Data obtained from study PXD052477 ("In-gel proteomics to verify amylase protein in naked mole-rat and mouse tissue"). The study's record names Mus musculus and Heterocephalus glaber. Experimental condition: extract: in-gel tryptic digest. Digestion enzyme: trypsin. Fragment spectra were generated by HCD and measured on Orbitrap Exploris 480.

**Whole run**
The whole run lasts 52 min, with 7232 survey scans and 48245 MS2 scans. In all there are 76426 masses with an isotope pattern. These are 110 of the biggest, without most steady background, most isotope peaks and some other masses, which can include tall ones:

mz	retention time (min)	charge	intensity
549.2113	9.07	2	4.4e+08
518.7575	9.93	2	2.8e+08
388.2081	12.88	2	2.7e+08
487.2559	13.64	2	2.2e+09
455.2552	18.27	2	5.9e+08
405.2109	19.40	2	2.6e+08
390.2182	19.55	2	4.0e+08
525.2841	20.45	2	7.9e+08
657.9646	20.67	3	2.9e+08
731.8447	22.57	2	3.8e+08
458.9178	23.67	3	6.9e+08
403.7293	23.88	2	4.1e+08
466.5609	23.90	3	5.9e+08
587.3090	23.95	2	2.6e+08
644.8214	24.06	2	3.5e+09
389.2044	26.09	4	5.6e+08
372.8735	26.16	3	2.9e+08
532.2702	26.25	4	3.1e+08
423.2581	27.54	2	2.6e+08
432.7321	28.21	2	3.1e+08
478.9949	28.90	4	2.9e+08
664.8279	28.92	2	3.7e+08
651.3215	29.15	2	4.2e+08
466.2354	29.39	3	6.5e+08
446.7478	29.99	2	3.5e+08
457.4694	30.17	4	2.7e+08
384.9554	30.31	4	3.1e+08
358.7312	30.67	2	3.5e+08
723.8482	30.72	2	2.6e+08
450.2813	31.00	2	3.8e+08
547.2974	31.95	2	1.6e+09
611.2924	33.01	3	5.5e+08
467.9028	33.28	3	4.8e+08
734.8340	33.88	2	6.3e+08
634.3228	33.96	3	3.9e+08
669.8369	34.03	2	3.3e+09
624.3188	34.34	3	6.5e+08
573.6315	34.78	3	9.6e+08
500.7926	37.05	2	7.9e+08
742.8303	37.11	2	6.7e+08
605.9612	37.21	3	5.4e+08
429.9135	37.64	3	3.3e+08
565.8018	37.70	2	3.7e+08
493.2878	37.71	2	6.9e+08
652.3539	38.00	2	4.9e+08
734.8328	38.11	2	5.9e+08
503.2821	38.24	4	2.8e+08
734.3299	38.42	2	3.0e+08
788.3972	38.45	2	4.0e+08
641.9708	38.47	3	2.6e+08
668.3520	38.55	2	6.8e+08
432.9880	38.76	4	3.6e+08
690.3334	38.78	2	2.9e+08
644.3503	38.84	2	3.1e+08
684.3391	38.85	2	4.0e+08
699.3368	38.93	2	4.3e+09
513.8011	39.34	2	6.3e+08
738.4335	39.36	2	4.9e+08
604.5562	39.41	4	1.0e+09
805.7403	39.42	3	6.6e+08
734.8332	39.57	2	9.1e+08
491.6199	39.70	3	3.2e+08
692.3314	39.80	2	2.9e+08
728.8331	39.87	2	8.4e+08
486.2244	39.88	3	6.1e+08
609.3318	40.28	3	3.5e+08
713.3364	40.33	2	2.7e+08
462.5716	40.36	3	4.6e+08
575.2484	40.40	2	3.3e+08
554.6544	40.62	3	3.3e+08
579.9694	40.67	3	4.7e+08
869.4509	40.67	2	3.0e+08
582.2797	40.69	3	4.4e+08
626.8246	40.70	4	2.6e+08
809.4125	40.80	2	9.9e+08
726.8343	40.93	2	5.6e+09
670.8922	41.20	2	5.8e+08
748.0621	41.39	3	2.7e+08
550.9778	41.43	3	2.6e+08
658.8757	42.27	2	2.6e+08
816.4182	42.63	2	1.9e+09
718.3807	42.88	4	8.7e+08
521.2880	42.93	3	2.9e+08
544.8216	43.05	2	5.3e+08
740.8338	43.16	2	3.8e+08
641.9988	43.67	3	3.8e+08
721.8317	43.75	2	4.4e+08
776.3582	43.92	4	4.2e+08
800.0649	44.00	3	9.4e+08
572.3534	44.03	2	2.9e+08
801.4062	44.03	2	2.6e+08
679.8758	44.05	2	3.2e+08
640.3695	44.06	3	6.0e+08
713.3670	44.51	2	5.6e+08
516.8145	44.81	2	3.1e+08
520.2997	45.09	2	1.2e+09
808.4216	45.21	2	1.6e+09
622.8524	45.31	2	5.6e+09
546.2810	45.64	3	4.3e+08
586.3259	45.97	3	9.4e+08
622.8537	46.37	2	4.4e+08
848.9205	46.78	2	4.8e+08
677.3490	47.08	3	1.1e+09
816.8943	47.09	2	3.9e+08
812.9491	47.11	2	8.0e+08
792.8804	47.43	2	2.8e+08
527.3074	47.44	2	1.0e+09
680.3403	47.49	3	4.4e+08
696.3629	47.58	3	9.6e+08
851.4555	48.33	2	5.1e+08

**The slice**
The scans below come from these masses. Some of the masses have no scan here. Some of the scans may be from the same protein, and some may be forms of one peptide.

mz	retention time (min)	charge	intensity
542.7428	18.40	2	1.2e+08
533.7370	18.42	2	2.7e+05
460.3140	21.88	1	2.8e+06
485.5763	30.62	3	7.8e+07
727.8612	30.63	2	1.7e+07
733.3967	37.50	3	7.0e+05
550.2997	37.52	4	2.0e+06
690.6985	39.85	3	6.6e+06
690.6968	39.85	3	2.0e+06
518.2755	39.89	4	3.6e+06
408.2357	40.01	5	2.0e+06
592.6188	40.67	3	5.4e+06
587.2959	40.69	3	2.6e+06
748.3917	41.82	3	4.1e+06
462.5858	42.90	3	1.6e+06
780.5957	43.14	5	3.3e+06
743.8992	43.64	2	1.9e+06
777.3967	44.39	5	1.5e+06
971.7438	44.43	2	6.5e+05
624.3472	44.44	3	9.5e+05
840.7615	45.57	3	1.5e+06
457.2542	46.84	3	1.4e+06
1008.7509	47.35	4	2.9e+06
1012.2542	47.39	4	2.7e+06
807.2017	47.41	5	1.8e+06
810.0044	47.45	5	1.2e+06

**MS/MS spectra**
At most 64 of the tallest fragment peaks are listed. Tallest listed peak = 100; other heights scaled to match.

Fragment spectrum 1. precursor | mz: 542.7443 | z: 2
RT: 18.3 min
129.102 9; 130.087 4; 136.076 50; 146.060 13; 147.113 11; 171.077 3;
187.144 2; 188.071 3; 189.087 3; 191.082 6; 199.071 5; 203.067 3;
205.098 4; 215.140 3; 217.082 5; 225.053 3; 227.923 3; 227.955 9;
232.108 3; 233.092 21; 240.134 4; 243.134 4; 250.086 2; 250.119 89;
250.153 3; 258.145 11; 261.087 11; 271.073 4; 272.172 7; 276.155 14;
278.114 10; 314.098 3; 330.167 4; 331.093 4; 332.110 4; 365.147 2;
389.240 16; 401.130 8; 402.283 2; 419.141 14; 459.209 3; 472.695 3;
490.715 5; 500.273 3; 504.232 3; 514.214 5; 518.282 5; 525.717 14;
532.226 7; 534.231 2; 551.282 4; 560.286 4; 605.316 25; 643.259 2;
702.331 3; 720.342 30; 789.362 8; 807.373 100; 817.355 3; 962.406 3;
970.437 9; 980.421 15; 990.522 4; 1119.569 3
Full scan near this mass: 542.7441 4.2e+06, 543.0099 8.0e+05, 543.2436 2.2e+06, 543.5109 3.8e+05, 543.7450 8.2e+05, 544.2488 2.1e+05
Possible sequences:
* NYSDSELEK (firm)
Protein: Glutamate dehydrogenase 1, mitochondrial (GLUD1, A0A0P6J7T9, Heterocephalus glaber)
Fragment matches: y7 = 807.37; a2 = 250.12; Y immonium = 136.08; y6 = 720.34; y5 = 605.32; y3 = 389.24; y2 = 276.16; int SDSE = 419.14; y2-H2O = 258.15; b2-NH3 = 261.09; y1 = 147.11; b2 = 278.11; y1-H2O = 129.10; y8 = 970.44; y7-H2O = 789.36; int SE = 217.08; y4 = 518.28; int SE-H2O = 199.07; y1-NH3 = 130.09; int DSE = 332.11; int SEL = 330.17; int EL = 243.13; int DSE-H2O = 314.10; y6-H2O = 702.33; int SD = 203.07; int SE-CO = 189.09; int SELE = 459.21; int EL-CO = 215.14; y4-H2O = 500.27; p-NH3^2 = 534.23; b3 = 365.15

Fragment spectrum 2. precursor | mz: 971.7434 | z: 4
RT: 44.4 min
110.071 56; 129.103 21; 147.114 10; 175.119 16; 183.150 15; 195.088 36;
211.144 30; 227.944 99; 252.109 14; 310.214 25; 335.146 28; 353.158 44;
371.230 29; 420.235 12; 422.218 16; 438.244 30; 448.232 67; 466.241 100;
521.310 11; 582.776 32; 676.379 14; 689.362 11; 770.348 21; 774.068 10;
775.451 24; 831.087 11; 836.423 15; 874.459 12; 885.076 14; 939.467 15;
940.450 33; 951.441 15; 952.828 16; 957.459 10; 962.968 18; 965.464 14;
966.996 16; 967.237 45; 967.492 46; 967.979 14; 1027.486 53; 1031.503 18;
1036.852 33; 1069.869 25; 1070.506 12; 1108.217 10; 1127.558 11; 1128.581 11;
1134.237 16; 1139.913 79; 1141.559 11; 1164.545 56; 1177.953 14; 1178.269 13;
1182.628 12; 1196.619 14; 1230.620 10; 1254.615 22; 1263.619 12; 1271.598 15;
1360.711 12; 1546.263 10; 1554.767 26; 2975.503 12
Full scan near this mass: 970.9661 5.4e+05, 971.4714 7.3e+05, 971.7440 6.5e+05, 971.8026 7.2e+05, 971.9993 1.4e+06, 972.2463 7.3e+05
Possible sequences:
* HGGTIPIVPTAEFQDRISGASEKDIVHSGLAYTMER picked at isotope +1 (good)
Protein: Glutamate dehydrogenase 1, mitochondrial (GLUD1, A0A0P6J7T9, Heterocephalus glaber)
Fragment matches: b5 = 466.24; y31^3 = 1139.91; b5-H2O = 448.23; y10 = 1164.55; H immonium = 110.07; y9 = 1027.49; p-NH3^4 iso1 = 967.49; p-NH3^4 = 967.24; b4 = 353.16; b2 = 195.09; y8 = 940.45; y28^3 = 1036.85; y10^2 = 582.78; a5 = 438.24; int IP = 211.14; b4-H2O = 335.15; y28^2 = 1554.77; y29^3 = 1069.87; int PIV = 310.21; b8 = 775.45; y6 = 770.35; y1 = 175.12; b27^3 = 952.83; p-H2O^4 = 967.00; int IP-CO = 183.15; b24^3 = 836.42; b23^2 = 1196.62; b7 = 676.38; b3 = 252.11; y11 = 1263.62; y21^3 = 774.07; y28-NH3^2 = 1546.26

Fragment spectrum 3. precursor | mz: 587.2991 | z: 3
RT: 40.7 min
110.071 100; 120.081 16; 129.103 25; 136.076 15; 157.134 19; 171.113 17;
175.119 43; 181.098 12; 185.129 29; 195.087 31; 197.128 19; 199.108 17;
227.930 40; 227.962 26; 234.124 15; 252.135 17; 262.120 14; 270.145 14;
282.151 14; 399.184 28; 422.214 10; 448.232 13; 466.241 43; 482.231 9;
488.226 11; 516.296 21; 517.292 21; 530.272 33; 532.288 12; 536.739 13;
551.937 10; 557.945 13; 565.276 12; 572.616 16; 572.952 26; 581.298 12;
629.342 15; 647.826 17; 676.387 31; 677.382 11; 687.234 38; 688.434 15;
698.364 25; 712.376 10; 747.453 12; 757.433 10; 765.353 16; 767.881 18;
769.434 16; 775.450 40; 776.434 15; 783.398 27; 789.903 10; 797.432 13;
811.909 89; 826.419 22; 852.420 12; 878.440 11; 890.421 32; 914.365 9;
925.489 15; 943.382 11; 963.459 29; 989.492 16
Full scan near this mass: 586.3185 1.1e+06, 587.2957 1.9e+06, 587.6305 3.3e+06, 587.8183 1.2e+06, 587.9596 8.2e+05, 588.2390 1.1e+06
Possible sequences: none found

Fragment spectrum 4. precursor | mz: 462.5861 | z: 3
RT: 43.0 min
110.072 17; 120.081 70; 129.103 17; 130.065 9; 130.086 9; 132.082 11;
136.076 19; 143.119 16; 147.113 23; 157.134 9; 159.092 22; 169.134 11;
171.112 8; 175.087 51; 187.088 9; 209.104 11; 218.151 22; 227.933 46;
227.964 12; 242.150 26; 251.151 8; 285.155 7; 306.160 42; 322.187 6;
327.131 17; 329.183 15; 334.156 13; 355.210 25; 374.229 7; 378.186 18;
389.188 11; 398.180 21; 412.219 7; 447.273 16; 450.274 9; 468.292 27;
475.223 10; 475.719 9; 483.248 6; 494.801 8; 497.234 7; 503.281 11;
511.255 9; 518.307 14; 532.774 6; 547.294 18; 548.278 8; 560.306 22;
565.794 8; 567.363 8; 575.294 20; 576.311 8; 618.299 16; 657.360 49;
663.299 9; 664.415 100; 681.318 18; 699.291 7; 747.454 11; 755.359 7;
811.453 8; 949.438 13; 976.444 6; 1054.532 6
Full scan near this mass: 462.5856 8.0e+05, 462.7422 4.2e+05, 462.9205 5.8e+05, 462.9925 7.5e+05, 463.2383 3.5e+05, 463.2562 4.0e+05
Possible sequences:
* FWAGLM[Oxidation]PVLHAK (firm)
Protein: F-box/LRR-repeat protein 16 (Fbxl16, G5BXV6, Heterocephalus glaber)
Fragment matches: y6 = 664.42; F immonium = 120.08; a2 = 306.16; y4 = 468.29; int AGL = 242.15; y3 = 355.21; y1 = 147.11; y2 = 218.15; W immonium = 159.09; b5 = 575.29; H immonium = 110.07; y1-H2O = 129.10; int PVLH = 447.27; int PVLHA = 518.31; b2 = 334.16; int AGLM[Oxidation] = 389.19; y7-CH4SO = 747.45; y1-NH3 = 130.09; y5 = 567.36; y7 = 811.45; int LHA = 322.19

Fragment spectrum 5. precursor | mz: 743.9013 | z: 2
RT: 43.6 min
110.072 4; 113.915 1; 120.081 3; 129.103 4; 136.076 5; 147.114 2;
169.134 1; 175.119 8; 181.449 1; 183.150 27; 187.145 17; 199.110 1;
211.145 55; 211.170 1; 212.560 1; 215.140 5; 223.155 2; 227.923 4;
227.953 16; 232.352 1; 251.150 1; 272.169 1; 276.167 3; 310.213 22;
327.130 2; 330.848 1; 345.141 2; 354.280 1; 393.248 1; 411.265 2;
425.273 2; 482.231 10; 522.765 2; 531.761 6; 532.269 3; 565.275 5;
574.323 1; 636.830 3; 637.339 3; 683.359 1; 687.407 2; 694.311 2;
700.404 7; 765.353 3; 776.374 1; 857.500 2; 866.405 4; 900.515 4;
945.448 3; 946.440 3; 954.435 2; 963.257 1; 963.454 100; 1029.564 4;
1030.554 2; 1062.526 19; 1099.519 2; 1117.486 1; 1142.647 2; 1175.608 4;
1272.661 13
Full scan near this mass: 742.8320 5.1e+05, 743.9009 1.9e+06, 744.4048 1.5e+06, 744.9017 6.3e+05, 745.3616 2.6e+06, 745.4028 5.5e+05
Possible sequences:
* TIPIVPTAEFQDR (firm)
Protein: Glutamate dehydrogenase 1, mitochondrial (GLUD1, A0A0P6J7T9, Heterocephalus glaber)
Fragment matches: y8 = 963.45; int IP = 211.15; int IP-CO = 183.15; int PIV = 310.21; y9 = 1062.53; a2 = 187.15; y11 = 1272.66; y8^2 = 482.23; y1 = 175.12; y9^2 = 531.76; b2 = 215.14; y4 = 565.28; y7 = 866.41; y10 = 1175.61; F immonium = 120.08; y8-H2O = 945.45; y8-NH3 = 946.44; y6 = 765.35; y11^2 = 636.83; b4 = 425.27; y5 = 694.31; y9-H2O^2 = 522.77; int PT = 199.11

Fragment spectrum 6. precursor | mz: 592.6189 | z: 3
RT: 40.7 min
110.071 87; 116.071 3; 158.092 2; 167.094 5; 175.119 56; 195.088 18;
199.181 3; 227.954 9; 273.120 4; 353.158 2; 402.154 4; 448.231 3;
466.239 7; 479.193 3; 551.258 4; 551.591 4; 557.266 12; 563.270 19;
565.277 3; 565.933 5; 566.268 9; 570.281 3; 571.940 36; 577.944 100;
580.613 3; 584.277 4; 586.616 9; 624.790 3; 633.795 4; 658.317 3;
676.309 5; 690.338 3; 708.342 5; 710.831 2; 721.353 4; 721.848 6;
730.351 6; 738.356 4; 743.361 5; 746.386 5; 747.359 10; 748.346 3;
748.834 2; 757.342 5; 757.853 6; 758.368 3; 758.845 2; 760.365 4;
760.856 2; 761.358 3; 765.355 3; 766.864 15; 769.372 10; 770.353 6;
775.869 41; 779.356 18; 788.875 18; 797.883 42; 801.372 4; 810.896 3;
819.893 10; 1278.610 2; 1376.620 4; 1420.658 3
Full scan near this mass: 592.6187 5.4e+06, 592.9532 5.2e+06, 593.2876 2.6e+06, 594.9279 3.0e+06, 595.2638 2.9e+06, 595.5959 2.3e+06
Possible sequences: unidentified

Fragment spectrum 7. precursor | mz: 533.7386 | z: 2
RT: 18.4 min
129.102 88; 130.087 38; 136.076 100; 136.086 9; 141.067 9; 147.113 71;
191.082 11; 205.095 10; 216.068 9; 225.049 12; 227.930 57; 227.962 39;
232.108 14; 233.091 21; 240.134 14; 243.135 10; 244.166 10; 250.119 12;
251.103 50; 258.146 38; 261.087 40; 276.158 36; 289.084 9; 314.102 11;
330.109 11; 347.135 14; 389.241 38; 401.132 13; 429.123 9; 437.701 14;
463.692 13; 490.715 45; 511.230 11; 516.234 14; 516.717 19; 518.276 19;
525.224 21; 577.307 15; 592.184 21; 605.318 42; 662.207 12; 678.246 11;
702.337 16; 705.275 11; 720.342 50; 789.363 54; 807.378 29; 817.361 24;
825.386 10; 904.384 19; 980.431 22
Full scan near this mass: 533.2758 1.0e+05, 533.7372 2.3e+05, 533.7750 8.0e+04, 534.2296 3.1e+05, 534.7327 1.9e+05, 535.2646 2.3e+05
Relative to scan 1, this peptide measures about 18.01 Da lighter. Recurring here: that scan's y1, y2, y3, y4, y5 and y6. Shifted by that mass: that scan's b3 to 347.14, y7 to 789.36.
Possible sequences:
* NYS[Dehydrated]DSELEK (fair)
* NYSD[Dehydrated]SELEK (speculative)
Protein: Glutamate dehydrogenase 1, mitochondrial (GLUD1, A0A0P6J7T9, Heterocephalus glaber)
Fragment matches, taking the likeliest candidate: Y immonium = 136.08; y1-H2O = 129.10; y1 = 147.11; y7 = 789.36; y6 = 720.34; y5 = 605.32; b2-NH3 = 261.09; y3 = 389.24; y1-NH3 = 130.09; y2-H2O = 258.15; y2 = 276.16; int YS[Dehydrated] = 233.09; p-NH3^2 = 525.22; y4 = 518.28; y6-H2O = 702.34; b3 = 347.14; int S[Dehydrated]DSE = 401.13; a2 = 250.12; b6 = 678.25; b3-NH3 = 330.11; int EL = 243.14

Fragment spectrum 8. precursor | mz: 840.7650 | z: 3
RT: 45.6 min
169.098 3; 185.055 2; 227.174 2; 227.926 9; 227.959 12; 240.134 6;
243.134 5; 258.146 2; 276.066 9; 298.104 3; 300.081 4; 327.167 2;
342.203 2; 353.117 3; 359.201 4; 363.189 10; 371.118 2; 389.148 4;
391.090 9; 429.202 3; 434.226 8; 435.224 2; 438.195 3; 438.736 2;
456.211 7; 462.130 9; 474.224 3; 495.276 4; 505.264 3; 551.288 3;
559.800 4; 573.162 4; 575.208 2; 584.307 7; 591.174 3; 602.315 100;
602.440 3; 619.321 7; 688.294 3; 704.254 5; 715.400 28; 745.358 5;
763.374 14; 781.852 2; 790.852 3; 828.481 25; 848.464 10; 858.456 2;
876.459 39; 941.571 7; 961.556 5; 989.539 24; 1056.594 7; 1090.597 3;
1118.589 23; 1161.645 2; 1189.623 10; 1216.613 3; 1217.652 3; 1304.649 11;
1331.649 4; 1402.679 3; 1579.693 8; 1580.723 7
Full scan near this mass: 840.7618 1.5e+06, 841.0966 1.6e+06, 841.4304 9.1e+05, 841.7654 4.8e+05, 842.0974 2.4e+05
Possible sequences:
* ARVYEGSILEADC[Carbamidomethyl]DILIPAASEK (firm)
Protein: Glutamate dehydrogenase 1, mitochondrial (GLUD1, A0A0P6J7T9, Heterocephalus glaber)
Fragment matches: y6 = 602.32; b8 = 876.46; y7 = 715.40; y8 = 828.48; b9 = 989.54; b10 = 1118.59; b7 = 763.37; b12 = 1304.65; y3 = 363.19; a8 = 848.46; b11 = 1189.62; int ADC[Carbamidomethyl]D = 462.13; int DC[Carbamidomethyl] = 276.07; int DC[Carbamidomethyl]D = 391.09; y4 = 434.23; b14 = 1579.69; y9 = 941.57; y6-H2O = 584.31; int PAASE = 456.21; b5 = 619.32; y10 = 1056.59; int PAA = 240.13; b7-H2O = 745.36; int LE = 243.13; b10^2 = 559.80; y12 = 1331.65; b9^2 = 495.28; int C[Carbamidomethyl]DI = 389.15; int LEAD = 429.20; y13 = 1402.68; y5 = 505.26; int PA = 169.10; b10-NH3^2 = 551.29; a10 = 1090.60; y11 = 1216.61; b8-H2O = 858.46; int IL = 227.17; int DIL = 342.20; b14-NH3^2 = 781.85; int PAAS = 327.17; b8^2 = 438.74; y2-H2O = 258.15

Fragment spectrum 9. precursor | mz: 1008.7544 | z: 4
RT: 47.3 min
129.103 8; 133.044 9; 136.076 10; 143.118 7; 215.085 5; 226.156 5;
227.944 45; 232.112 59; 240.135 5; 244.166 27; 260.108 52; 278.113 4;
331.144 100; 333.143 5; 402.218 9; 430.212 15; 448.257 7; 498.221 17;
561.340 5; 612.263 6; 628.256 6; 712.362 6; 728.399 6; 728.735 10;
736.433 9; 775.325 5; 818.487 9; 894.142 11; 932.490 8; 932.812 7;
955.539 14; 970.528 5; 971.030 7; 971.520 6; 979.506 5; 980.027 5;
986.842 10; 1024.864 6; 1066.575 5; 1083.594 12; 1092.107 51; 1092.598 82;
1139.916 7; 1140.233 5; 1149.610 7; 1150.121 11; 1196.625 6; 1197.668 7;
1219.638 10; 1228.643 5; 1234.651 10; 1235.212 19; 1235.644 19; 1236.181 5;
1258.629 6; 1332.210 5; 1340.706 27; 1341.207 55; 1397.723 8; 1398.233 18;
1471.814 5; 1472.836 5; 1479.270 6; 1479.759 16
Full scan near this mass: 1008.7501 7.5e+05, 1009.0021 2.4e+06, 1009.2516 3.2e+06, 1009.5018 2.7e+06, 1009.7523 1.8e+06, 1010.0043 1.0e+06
Possible sequences:
* C[Carbamidomethyl]VAVGESDGSIYNPDGIDPKELEDFKLQHGSILGFPK (good)
Protein: Glutamate dehydrogenase 1, mitochondrial (GLUD1, A0A0P6J7T9, Heterocephalus glaber)
Fragment matches: b3 = 331.14; a2 = 232.11; y24^2 iso1 = 1341.21; b2 = 260.11; y19^2 = 1092.11; y24^2 = 1340.71; y2 = 244.17; y25^2 iso1 = 1398.23; int PDGID = 498.22; y26^2 iso1 = 1479.76; b4 = 430.21; y9 = 955.54; y10 = 1083.59; y24^3 = 894.14; y20^2 iso1 = 1150.12; Y immonium = 136.08; y19^3 iso1 = 728.74; y22^2 = 1234.65; y8 = 818.49; a4 = 402.22; y13^2 = 736.43; a1 = 133.04; y25^2 = 1397.72; y1-H2O = 129.10; y4 = 448.26; y17-H2O^2 iso1 = 971.03; y20^2 = 1149.61; y19^3 = 728.40; y26^2 = 1479.27; y17^2 = 979.51; y17-H2O^2 = 970.53; y5 = 561.34; y2-H2O = 226.16; y24-NH3^2 = 1332.21; y10-NH3 = 1066.58; int YN = 278.11

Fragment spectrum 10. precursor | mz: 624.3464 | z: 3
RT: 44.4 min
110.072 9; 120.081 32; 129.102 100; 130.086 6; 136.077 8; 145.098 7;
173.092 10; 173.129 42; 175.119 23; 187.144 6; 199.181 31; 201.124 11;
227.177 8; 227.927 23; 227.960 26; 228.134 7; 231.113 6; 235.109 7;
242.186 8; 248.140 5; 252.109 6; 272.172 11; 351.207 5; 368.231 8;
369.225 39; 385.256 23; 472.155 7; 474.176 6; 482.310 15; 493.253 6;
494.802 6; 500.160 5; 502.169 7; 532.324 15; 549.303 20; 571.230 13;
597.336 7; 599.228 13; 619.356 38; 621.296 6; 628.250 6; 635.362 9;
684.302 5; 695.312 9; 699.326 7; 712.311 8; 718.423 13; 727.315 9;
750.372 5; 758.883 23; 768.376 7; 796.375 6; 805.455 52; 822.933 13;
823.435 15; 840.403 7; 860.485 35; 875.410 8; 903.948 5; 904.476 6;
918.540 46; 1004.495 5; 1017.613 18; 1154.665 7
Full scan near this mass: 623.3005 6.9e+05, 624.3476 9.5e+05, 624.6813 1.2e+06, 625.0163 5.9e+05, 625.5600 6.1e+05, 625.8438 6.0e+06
Possible sequences:
* IIKPC[Trioxidation]NHVLSVSFPIR (good)
Protein: Glutamate dehydrogenase 1, mitochondrial (GLUD1, A0A0P6J7T9, Heterocephalus glaber)
Fragment matches: y7 = 805.46; y8 = 918.54; y5 = 619.36; F immonium = 120.08; a2 = 199.18; y3 = 385.26; y13^2 = 758.88; y1 = 175.12; y9 = 1017.61; y14^2 iso1 = 823.44; y4 = 532.32; y6 = 718.42; y14^2 = 822.93; int PC[Trioxidation]NHV = 599.23; H immonium = 110.07; y3-NH3 = 368.23; int PC[Trioxidation]NHVL = 712.31; b2 = 227.18; y10 = 1154.67; int C[Trioxidation]NHV = 502.17; y6-NH3^2 = 351.21; y13-NH3^2 = 750.37

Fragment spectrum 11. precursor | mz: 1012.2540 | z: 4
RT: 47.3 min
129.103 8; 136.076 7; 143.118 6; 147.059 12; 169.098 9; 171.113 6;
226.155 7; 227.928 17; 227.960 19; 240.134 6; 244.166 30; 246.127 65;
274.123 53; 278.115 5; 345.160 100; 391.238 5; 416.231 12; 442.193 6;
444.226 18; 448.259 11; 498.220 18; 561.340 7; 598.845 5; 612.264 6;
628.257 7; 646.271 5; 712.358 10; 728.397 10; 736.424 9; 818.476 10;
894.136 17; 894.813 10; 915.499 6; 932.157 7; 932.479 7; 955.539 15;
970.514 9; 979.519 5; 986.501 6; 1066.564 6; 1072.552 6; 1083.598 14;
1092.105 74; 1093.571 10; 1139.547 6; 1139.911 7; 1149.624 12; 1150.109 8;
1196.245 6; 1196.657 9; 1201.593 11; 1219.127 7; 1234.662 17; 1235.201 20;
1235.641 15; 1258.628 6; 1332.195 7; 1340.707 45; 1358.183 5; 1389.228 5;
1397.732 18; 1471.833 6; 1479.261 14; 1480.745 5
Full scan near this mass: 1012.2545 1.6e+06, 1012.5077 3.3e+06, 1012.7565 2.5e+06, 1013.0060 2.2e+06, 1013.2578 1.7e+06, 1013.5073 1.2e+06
Relative to scan 9, the neutral mass is about 14.00 Da heavier. Recurring here: scan 9's y19^2, y19^3, y20^2, y22^2, y24^2, y24^3, y25^2 and y26^2.
Possible sequences:
* C[Propionamide]VAVGESDGSIYNPDGIDPKELEDFKLQHGSILGFPK (fair)
Protein: Glutamate dehydrogenase 1, mitochondrial (GLUD1, A0A0P6J7T9, Heterocephalus glaber), if the peptide is right
Fragment matches: b3 = 345.16; y19^2 = 1092.11; a2 = 246.13; b2 = 274.12; y24^2 = 1340.71; y2 = 244.17; b4 = 444.23; y25^2 = 1397.73; int PDGID = 498.22; y24^3 = 894.14; y22^2 = 1234.66; y9 = 955.54; y26^2 = 1479.26; y10 = 1083.60; a4 = 416.23; y20^2 = 1149.62; a1 = 147.06; y4 = 448.26; y33^3 = 1201.59; y8 = 818.48; y19^3 = 728.40; y17-H2O^2 = 970.51; y13^2 = 736.42; y11 = 1196.66; y1-H2O = 129.10; y25^3 = 932.16; Y immonium = 136.08; y2-H2O = 226.16; y24-NH3^2 = 1332.20; y5 = 561.34; y13 = 1471.83; y26^3 = 986.50; int VA = 171.11; y10-NH3 = 1066.56; int VA-CO = 143.12; y3 = 391.24; y25-NH3^2 = 1389.23; y17^2 = 979.52; y11^2 = 598.85; int YN = 278.12

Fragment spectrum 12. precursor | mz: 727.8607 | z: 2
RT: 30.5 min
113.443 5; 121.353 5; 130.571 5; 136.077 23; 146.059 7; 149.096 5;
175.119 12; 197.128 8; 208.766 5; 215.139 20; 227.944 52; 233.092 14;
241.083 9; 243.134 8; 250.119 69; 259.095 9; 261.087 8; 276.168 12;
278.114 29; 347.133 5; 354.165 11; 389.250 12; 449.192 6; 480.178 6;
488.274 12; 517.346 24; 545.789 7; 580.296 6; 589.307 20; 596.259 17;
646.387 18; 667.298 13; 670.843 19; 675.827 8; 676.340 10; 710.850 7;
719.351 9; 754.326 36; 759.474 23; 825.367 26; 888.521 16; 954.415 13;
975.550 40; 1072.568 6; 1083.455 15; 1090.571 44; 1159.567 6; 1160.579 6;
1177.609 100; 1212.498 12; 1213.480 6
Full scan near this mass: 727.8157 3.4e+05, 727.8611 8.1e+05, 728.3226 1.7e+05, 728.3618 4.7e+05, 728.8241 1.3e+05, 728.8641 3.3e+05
Against scan 1, this peptide measures about 370.23 Da heavier. Shared peaks include scan 1's b2. Moved by the same mass: scan 1's y1 to 517.35 (y4 here), y2 to 646.39 (y5 here), y3 to 759.47 (y6 here), y4 to 888.52 (y7 here), y5 to 975.55 (y8 here).
Possible sequences:
* NYSDSELEKITR (firm)
Protein: Glutamate dehydrogenase 1, mitochondrial (GLUD1, A0A0P6J7T9, Heterocephalus glaber)
Fragment matches: y10 = 1177.61; a2 = 250.12; y9 = 1090.57; y8 = 975.55; b2 = 278.11; y4 = 517.35; y6 = 759.47; Y immonium = 136.08; y10^2 = 589.31; int IT = 215.14; y11^2 = 670.84; y5 = 646.39; y7 = 888.52; y8^2 = 488.27; y3 = 389.25; y1 = 175.12; y2 = 276.17; p-NH3^2 = 719.35; b2-NH3 = 261.09; int IT-H2O = 197.13; y9^2 = 545.79; y9-H2O = 1072.57; y10-H2O^2 = 580.30; y10-NH3 = 1160.58; b4 = 480.18; b3-H2O = 347.13
Looks chimeric with: ELEEEASAFNC[Carbamidomethyl]R (2+, m/z 727.82): b2 = 243.13; y3 = 449.19; y4 = 596.26; y5 = 667.30; y7 = 825.37; y8 = 954.42; y9 = 1083.46; y10 = 1212.50

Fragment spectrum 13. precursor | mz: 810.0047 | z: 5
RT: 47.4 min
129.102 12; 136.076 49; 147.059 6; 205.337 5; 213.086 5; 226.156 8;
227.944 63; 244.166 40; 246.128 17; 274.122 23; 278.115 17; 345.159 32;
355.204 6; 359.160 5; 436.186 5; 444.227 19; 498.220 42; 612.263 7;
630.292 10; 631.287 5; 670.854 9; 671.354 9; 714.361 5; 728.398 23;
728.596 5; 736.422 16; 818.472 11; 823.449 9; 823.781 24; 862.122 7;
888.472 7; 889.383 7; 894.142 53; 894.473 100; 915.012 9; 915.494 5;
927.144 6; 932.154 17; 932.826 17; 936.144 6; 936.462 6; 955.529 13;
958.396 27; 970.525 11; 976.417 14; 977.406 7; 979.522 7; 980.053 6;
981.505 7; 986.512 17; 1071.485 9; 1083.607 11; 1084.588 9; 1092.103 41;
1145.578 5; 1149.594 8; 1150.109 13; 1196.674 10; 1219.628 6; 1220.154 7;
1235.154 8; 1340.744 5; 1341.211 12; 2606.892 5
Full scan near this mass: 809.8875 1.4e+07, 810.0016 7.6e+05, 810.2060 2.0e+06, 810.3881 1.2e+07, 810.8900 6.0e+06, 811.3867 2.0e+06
Relative to scan 9, this peptide measures about 14.00 Da heavier. Shared peaks include scan 9's y9, y10, y13^2, y17^2, y19^2, y19^3, y20^2 and y24^3.
Possible sequences:
* C[Propionamide]VAVGESDGSIYNPDGIDPKELEDFKLQHGSILGFPK (fair)
Protein: Glutamate dehydrogenase 1, mitochondrial (GLUD1, A0A0P6J7T9, Heterocephalus glaber), if the peptide is right
Fragment matches: y24^3 iso1 = 894.47; y24^3 = 894.14; Y immonium = 136.08; int PDGID = 498.22; y19^2 = 1092.10; y2 = 244.17; b3 = 345.16; b10-H2O = 958.40; y22^3 iso1 = 823.78; y19^3 = 728.40; b2 = 274.12; b4 = 444.23; a2 = 246.13; y26^3 = 986.51; int YN = 278.12; y25^3 = 932.15; y13^2 = 736.42; b10 = 976.42; y9 = 955.53; y1-H2O = 129.10; y10 = 1083.61; y8 = 818.47; y17-H2O^2 = 970.53; y11 = 1196.67; b6 = 630.29; y22^3 = 823.45; y16^2 = 915.01; b11-H2O = 1071.49; y2-H2O = 226.16; y20^2 = 1149.59; y17^2 = 979.52; b9 = 889.38; a1 = 147.06; int PD = 213.09

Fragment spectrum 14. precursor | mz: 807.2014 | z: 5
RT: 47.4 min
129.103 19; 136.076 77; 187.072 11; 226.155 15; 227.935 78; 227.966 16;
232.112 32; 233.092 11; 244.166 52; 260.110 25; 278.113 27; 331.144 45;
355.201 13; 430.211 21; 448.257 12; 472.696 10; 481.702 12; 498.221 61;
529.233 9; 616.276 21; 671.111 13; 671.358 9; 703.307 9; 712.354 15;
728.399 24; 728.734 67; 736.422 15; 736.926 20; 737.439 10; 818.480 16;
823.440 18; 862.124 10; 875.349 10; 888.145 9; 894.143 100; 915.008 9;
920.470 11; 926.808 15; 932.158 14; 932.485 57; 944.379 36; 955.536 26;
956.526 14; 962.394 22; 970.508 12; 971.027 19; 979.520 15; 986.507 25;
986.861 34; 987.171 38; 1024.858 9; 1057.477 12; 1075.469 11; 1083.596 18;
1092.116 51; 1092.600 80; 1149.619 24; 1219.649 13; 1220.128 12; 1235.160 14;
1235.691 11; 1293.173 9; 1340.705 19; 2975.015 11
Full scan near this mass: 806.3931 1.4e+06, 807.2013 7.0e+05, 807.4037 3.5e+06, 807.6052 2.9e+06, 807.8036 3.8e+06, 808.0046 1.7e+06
The same neutral mass as scan 9, in a different charge state and at about the same time. Recurring here: scan 9's y10, y13^2, y17^2, y19^2, y19^3, y20^2, y24^2 and y24^3.
Possible sequences:
* C[Carbamidomethyl]VAVGESDGSIYNPDGIDPKELEDFKLQHGSILGFPK (firm)
Protein: Glutamate dehydrogenase 1, mitochondrial (GLUD1, A0A0P6J7T9, Heterocephalus glaber)
Fragment matches: y24^3 = 894.14; Y immonium = 136.08; int PDGID = 498.22; y2 = 244.17; y19^2 = 1092.12; b3 = 331.14; b10-H2O = 944.38; a2 = 232.11; int YN = 278.11; y9 = 955.54; b2 = 260.11; y26^3 = 986.51; y20^2 = 1149.62; y19^3 = 728.40; b10 = 962.39; b4 = 430.21; b6 = 616.28; y13^2 iso1 = 736.93; y1-H2O = 129.10; y17-NH3^2 = 971.03; y24^2 = 1340.71; y22^3 = 823.44; y10 = 1083.60; y8 = 818.48; y13^2 = 736.42; int PKELED = 712.35; y2-H2O = 226.16; y17^2 = 979.52; y25^3 = 932.16; int PKE = 355.20; y4 = 448.26; y17-H2O^2 = 970.51; b11-H2O = 1057.48; b11 = 1075.47; int GE = 187.07; b9 = 875.35; b7 = 703.31; y16^2 = 915.01

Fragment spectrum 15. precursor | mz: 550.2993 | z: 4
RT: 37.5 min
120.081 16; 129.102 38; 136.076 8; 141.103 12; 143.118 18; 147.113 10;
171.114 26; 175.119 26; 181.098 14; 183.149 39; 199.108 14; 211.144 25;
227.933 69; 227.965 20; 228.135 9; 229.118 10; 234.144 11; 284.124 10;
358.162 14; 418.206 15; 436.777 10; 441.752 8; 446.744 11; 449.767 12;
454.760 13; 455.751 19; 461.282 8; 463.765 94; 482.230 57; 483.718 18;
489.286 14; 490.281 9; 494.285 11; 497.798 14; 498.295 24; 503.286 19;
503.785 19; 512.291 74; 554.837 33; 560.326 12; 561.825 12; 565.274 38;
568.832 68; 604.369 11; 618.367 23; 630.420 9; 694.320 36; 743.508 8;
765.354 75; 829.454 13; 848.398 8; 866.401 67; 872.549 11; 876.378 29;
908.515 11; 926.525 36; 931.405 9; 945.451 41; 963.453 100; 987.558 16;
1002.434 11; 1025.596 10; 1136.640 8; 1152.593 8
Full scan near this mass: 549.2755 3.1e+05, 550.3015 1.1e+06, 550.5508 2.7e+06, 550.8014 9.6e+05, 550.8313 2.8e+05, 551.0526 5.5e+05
Against scan 5, this peptide measures about 711.38 Da heavier. The peaks in common include scan 5's y1, y4, y5, y6, y7, y8 and y8^2. Moved by the same mass: that scan's b2 to 926.53 (b9 here).
Possible sequences:
* KFGKHGGTIPIVPTAEFQDR (firm)
Protein: Glutamate dehydrogenase 1, mitochondrial (GLUD1, A0A0P6J7T9, Heterocephalus glaber)
Fragment matches: y8 = 963.45; b9^2 = 463.77; y6 = 765.35; b10^2 = 512.29; b11^2 = 568.83; y7 = 866.40; y8^2 = 482.23; y8-H2O = 945.45; int IP-CO = 183.15; y4 = 565.27; y5 = 694.32; b9 = 926.53; int PT-CO = 171.11; y1 = 175.12; int IP = 211.14; b12^2 = 618.37; b10-H2O^2 iso1 = 503.79; b10-H2O^2 = 503.29; F immonium = 120.08; y3 = 418.21; int PT-H2O = 181.10; int PT = 199.11; b9-H2O^2 = 454.76; b11-NH3^2 = 560.33; b9-H2O = 908.52; y7-H2O = 848.40

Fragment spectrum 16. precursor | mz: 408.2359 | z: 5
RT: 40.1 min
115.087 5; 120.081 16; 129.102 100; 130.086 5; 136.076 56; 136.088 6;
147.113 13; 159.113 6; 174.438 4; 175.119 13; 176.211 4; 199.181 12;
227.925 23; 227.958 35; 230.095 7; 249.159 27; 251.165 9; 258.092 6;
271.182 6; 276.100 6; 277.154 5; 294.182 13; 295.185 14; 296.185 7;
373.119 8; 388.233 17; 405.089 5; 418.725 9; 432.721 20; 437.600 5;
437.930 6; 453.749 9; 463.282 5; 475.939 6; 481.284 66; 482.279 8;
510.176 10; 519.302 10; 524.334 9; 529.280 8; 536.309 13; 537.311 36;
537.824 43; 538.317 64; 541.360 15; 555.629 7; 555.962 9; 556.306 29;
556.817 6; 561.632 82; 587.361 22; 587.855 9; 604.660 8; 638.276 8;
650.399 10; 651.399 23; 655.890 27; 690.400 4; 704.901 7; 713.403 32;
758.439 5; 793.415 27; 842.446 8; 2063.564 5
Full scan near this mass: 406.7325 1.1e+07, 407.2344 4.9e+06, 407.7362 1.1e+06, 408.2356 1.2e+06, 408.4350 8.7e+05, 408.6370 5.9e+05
Possible sequences:
* IIKPC[Carbamidomethyl]N[Deamidated]HVLSVSFPIRR (firm)
Protein: Glutamate dehydrogenase 1, mitochondrial (GLUD1, A0A0P6J7T9, Heterocephalus glaber)
Fragment matches: y14^3 = 561.63; y8^2 = 481.28; y9^2 = 537.82; y12^2 = 713.40; y11^2 = 655.89; y13^2 = 793.42; y10^2 = 587.36; b7^2 = 432.72; y6^2 = 388.23; F immonium = 120.08; y4 = 541.36; y1 = 175.12; a2 = 199.18; int PC[Carbamidomethyl]N[Deamidated]H = 510.18; y4-NH3 = 524.33; y13^3 = 529.28; int PC[Carbamidomethyl]N[Deamidated] = 373.12; y12^3 = 475.94; y4^2 = 271.18; y6-NH3 = 758.44; y11^3 = 437.60

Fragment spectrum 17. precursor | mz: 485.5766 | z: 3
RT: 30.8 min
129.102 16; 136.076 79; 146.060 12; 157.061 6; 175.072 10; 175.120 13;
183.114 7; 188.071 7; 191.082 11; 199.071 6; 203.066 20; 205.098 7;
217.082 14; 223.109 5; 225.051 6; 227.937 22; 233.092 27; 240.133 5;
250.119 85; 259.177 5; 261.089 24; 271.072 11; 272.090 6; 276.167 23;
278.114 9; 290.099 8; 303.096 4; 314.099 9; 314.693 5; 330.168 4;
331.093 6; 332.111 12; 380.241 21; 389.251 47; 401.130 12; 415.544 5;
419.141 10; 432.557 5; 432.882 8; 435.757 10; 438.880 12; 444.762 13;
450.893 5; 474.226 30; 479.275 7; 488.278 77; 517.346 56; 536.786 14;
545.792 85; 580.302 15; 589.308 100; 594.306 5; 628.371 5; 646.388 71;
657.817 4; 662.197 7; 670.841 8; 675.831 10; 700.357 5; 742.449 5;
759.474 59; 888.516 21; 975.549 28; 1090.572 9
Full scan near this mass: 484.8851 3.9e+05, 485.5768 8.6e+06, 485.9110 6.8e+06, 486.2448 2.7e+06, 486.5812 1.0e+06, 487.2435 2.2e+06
The same neutral mass as scan 12, in a different charge state and at about the same time. The peaks in common include that scan's y6, y7, y8, y8^2, y9, y9^2, y10^2 and y11^2.
Possible sequences:
* NYSDSELEKITR (firm)
Protein: Glutamate dehydrogenase 1, mitochondrial (GLUD1, A0A0P6J7T9, Heterocephalus glaber)
Fragment matches: y10^2 = 589.31; a2 = 250.12; y9^2 = 545.79; Y immonium = 136.08; y8^2 = 488.28; y5 = 646.39; y6 = 759.47; y4 = 517.35; y3 = 389.25; y8 = 975.55; b2-NH3 = 261.09; y2 = 276.17; y7 = 888.52; y6^2 = 380.24; int SD = 203.07; y10-H2O^2 = 580.30; y9-H2O^2 = 536.79; int SE = 217.08; y1 = 175.12; y7^2 = 444.76; int DSE = 332.11; y7-H2O^2 = 435.76; int SDSE = 419.14; int SD-CO = 175.07; b2 = 278.11; int DSE-H2O = 314.10; y9 = 1090.57; int SDS = 290.10; y11^2 = 670.84; y8-H2O^2 = 479.28; int SDS-H2O = 272.09; int SE-H2O = 199.07; y6-NH3 = 742.45; y4^2 = 259.18; y5-H2O^2 = 314.69; int SEL = 330.17

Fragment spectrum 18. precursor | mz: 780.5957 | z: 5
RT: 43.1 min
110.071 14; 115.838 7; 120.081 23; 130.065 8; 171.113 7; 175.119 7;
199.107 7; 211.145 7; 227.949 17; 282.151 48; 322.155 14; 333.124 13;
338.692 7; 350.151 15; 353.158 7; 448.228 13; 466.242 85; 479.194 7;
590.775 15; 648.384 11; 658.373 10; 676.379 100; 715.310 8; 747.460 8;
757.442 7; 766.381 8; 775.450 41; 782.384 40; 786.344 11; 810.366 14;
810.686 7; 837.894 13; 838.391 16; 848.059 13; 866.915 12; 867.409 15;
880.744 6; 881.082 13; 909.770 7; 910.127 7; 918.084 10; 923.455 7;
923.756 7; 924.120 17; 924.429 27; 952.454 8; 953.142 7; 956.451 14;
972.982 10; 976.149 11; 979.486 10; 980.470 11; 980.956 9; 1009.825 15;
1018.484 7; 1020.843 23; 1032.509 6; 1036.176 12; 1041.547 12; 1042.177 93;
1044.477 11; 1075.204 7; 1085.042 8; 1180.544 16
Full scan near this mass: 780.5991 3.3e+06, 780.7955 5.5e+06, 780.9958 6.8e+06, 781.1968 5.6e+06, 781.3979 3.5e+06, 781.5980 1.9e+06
Possible sequences:
* HGGTIPIVPTAEFQDRISGASEKDIVHSGLAYTM[Oxidation]ER (good)
Protein: Glutamate dehydrogenase 1, mitochondrial (GLUD1, A0A0P6J7T9, Heterocephalus glaber)
Fragment matches: b7 = 676.38; y28^3 = 1042.18; b5 = 466.24; b6^2 = 282.15; b8 = 775.45; b15^2 = 782.38; F immonium = 120.08; y10 = 1180.54; y10^2 = 590.78; y27^3 = 1009.83; H immonium = 110.07; y8 = 956.45; b5-H2O = 448.23; y26^3 = 976.15; a7 = 648.38; y6 = 786.34; y9-CH4SO = 979.49; b7-H2O = 658.37; y25^3 = 952.45; y5 = 715.31; y1 = 175.12; int GL = 171.11; int PT = 199.11; b4 = 353.16; b8-H2O = 757.44; y29^3 = 1075.20; b7^2 = 338.69; int IP = 211.15

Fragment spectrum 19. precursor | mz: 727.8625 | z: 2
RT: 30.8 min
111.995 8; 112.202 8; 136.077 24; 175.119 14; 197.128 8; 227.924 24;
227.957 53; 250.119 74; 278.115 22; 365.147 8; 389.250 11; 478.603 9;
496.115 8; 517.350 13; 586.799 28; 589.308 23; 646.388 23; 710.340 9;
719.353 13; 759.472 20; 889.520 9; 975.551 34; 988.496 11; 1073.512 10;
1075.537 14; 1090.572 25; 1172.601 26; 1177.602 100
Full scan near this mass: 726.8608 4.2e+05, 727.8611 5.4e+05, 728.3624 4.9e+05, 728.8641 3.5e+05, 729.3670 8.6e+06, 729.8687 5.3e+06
Same neutral mass as scan 17, at another charge and at about the same time. The peaks in common include that scan's y1, y3, y4, y5, y6, y8, y9 and y10^2.
Possible sequences:
* NYSDSELEKITR (firm)
Protein: Glutamate dehydrogenase 1, mitochondrial (GLUD1, A0A0P6J7T9, Heterocephalus glaber)
Fragment matches: y10 = 1177.60; a2 = 250.12; y8 = 975.55; y9 = 1090.57; Y immonium = 136.08; y5 = 646.39; y10^2 = 589.31; b2 = 278.12; y6 = 759.47; y1 = 175.12; p-NH3^2 = 719.35; y4 = 517.35; y3 = 389.25; b3 = 365.15

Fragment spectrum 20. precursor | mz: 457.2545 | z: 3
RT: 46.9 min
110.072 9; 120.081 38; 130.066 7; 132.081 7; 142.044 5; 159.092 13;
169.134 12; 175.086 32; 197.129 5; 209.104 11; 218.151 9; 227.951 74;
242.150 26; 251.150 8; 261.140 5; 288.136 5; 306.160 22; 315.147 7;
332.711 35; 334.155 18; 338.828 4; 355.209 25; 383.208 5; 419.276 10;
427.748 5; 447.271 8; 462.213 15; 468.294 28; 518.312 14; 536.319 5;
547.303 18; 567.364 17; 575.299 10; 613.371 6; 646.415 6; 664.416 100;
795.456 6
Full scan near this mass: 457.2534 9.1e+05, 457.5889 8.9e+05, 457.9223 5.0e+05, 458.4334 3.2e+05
Compared with scan 4, this peptide measures about 15.99 Da lighter. Recurring here: that scan's b2, b5, y2, y3, y4, y5 and y6. Shifted by that mass: that scan's y7 to 795.46.
Possible sequences:
* FWAGLMPVLHAK (firm)
Protein: F-box/LRR-repeat protein 16 (Fbxl16, G5BXV6, Heterocephalus glaber)
Fragment matches: y6 = 664.42; F immonium = 120.08; y6^2 = 332.71; y4 = 468.29; int AGL = 242.15; y3 = 355.21; a2 = 306.16; b2 = 334.16; a5 = 547.30; y5 = 567.36; b4 = 462.21; int PVLHA = 518.31; W immonium = 159.09; int PV-CO = 169.13; int HA = 209.10; b5 = 575.30; y2 = 218.15; H immonium = 110.07; int PVLH = 447.27; int LH = 251.15; int WAG = 315.15; y7 = 795.46; int PV = 197.13

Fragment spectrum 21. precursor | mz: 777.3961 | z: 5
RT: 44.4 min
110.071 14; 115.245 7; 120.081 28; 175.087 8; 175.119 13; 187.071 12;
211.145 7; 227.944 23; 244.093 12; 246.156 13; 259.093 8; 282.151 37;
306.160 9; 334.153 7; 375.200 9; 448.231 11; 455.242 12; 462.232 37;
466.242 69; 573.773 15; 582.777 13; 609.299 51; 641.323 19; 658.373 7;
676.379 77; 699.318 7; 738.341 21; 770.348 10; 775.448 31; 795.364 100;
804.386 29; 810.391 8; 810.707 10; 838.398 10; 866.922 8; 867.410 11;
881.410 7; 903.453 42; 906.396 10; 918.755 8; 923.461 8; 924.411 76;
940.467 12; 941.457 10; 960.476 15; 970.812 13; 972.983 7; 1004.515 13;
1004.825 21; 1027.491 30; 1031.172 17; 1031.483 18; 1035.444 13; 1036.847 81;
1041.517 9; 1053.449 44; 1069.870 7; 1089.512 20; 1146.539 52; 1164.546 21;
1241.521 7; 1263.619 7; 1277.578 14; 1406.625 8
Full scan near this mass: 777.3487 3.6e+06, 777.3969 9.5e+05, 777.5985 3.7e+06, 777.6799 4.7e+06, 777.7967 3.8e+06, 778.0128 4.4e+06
Relative to scan 18, the neutral mass is about 16.00 Da lighter. Recurring here: scan 18's b5, b6^2, b7, b8 and y1. Shifted by that mass, divided by the ion's charge: that scan's y5 to 699.32, y6 to 770.35, y8 to 940.47, y10 to 1164.55, y10^2 to 582.78.
Possible sequences:
* HGGTIPIVPTAEFQDRISGASEKDIVHSGLAYTMER (good)
Protein: Glutamate dehydrogenase 1, mitochondrial (GLUD1, A0A0P6J7T9, Heterocephalus glaber)
Fragment matches: y28^3 = 1036.85; b7 = 676.38; b5 = 466.24; y10-H2O = 1146.54; b6^2 = 282.15; b8 = 775.45; y9 = 1027.49; F immonium = 120.08; y10 = 1164.55; y10-H2O^2 = 573.77; H immonium = 110.07; y10^2 = 582.78; y1 = 175.12; y26^3 = 970.81; int QD = 244.09; y8 = 940.47; b5-H2O = 448.23; y6 = 770.35; y11 = 1263.62; y5 = 699.32; int IP = 211.15; y29^3 = 1069.87; b7-H2O = 658.37

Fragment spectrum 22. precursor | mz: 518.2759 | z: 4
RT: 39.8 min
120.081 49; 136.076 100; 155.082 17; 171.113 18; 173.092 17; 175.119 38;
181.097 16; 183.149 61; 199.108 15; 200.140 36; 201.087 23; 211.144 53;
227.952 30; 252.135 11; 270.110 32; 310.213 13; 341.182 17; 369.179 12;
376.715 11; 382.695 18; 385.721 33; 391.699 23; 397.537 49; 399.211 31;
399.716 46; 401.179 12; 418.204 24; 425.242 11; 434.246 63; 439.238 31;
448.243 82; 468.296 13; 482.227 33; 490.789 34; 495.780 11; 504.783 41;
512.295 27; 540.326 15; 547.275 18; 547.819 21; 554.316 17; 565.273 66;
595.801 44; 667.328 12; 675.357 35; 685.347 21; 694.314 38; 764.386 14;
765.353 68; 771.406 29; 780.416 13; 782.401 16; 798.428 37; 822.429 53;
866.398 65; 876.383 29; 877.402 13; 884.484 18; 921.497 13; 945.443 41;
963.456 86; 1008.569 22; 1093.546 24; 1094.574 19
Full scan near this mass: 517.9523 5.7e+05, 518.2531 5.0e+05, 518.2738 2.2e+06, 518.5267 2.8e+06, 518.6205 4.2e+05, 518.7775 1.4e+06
Compared with scan 15, this peptide measures about 128.09 Da lighter. Shared peaks include scan 15's y1, y3, y4, y5, y6, y7, y8 and y8^2. Moved by the same mass, divided by the ion's charge: scan 15's b9 to 798.43 (b8 here), b9^2 to 399.72 (b8^2 here), b10^2 to 448.24 (b9^2 here), b11^2 to 504.78 (b10^2 here), b12^2 to 554.32 (b11^2 here).
Possible sequences:
* FGKHGGTIPIVPTAEFQDR (firm)
Protein: Glutamate dehydrogenase 1, mitochondrial (GLUD1, A0A0P6J7T9, Heterocephalus glaber)
Fragment matches: y8 = 963.46; b9^2 = 448.24; y6 = 765.35; y4 = 565.27; y7 = 866.40; int IP-CO = 183.15; int IP = 211.14; F immonium = 120.08; b8^2 = 399.72; b10^2 = 504.78; y8-H2O = 945.44; y5 = 694.31; y1 = 175.12; b8 = 798.43; y8^2 = 482.23; b9-H2O^2 = 439.24; y3 = 418.20; int AE = 201.09; b10 = 1008.57; b7 = 685.35; int PT-CO = 171.11; b11^2 = 554.32; int TA = 173.09; int TA-H2O = 155.08; int PT-H2O = 181.10; int PT = 199.11; b8-H2O = 780.42; int PIV = 310.21; b7-H2O = 667.33; y3-NH3 = 401.18; b10-H2O^2 = 495.78

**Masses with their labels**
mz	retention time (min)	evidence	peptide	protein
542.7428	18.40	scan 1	NYSDSELEK	GLUD1
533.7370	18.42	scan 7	NYS[Dehydrated]DSELEK (site uncertain)	GLUD1
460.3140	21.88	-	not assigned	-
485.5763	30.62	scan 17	NYSDSELEKITR	GLUD1
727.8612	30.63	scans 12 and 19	NYSDSELEKITR	GLUD1
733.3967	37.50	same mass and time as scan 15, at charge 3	KFGKHGGTIPIVPTAEFQDR	GLUD1
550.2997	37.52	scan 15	KFGKHGGTIPIVPTAEFQDR	GLUD1
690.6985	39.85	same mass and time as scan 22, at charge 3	FGKHGGTIPIVPTAEFQDR	GLUD1
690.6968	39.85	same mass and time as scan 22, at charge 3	FGKHGGTIPIVPTAEFQDR	GLUD1
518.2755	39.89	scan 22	FGKHGGTIPIVPTAEFQDR	GLUD1
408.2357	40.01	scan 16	IIKPC[Carbamidomethyl]N[Deamidated]HVLSVSFPIRR	GLUD1
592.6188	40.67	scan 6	not assigned	-
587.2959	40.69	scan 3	not assigned	-
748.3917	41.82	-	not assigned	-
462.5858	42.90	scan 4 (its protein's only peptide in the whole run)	FWAGLM[Oxidation]PVLHAK	Fbxl16 (rests on one peptide)
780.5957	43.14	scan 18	HGGTIPIVPTAEFQDRISGASEKDIVHSGLAYTM[Oxidation]ER	GLUD1
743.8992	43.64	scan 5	TIPIVPTAEFQDR	GLUD1
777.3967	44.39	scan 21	HGGTIPIVPTAEFQDRISGASEKDIVHSGLAYTMER	GLUD1
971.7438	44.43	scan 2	HGGTIPIVPTAEFQDRISGASEKDIVHSGLAYTMER picked at isotope +1	GLUD1
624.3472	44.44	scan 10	IIKPC[Trioxidation]NHVLSVSFPIR	GLUD1
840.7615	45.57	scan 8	ARVYEGSILEADC[Carbamidomethyl]DILIPAASEK	GLUD1
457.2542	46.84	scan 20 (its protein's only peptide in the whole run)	FWAGLMPVLHAK	Fbxl16 (rests on one peptide)
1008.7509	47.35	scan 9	C[Carbamidomethyl]VAVGESDGSIYNPDGIDPKELEDFKLQHGSILGFPK	GLUD1
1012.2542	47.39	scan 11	C[Propionamide]VAVGESDGSIYNPDGIDPKELEDFKLQHGSILGFPK (uncertain)	GLUD1, if the peptide is right
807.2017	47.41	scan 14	C[Carbamidomethyl]VAVGESDGSIYNPDGIDPKELEDFKLQHGSILGFPK	GLUD1
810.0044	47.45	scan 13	C[Propionamide]VAVGESDGSIYNPDGIDPKELEDFKLQHGSILGFPK (uncertain)	GLUD1, if the peptide is right

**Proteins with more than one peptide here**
- Scans 1, 2, 5, 7, 8, 9, 10, 12, 14, 15, 16, 17, 18, 19, 21 and 22: 10 peptides of Glutamate dehydrogenase 1, mitochondrial (GLUD1, A0A0P6J7T9, Heterocephalus glaber). These scans cover residues 104-120, 188-199, 323-382 and 473-512 of its 554 residues. Scans 11 and 13 may belong here too.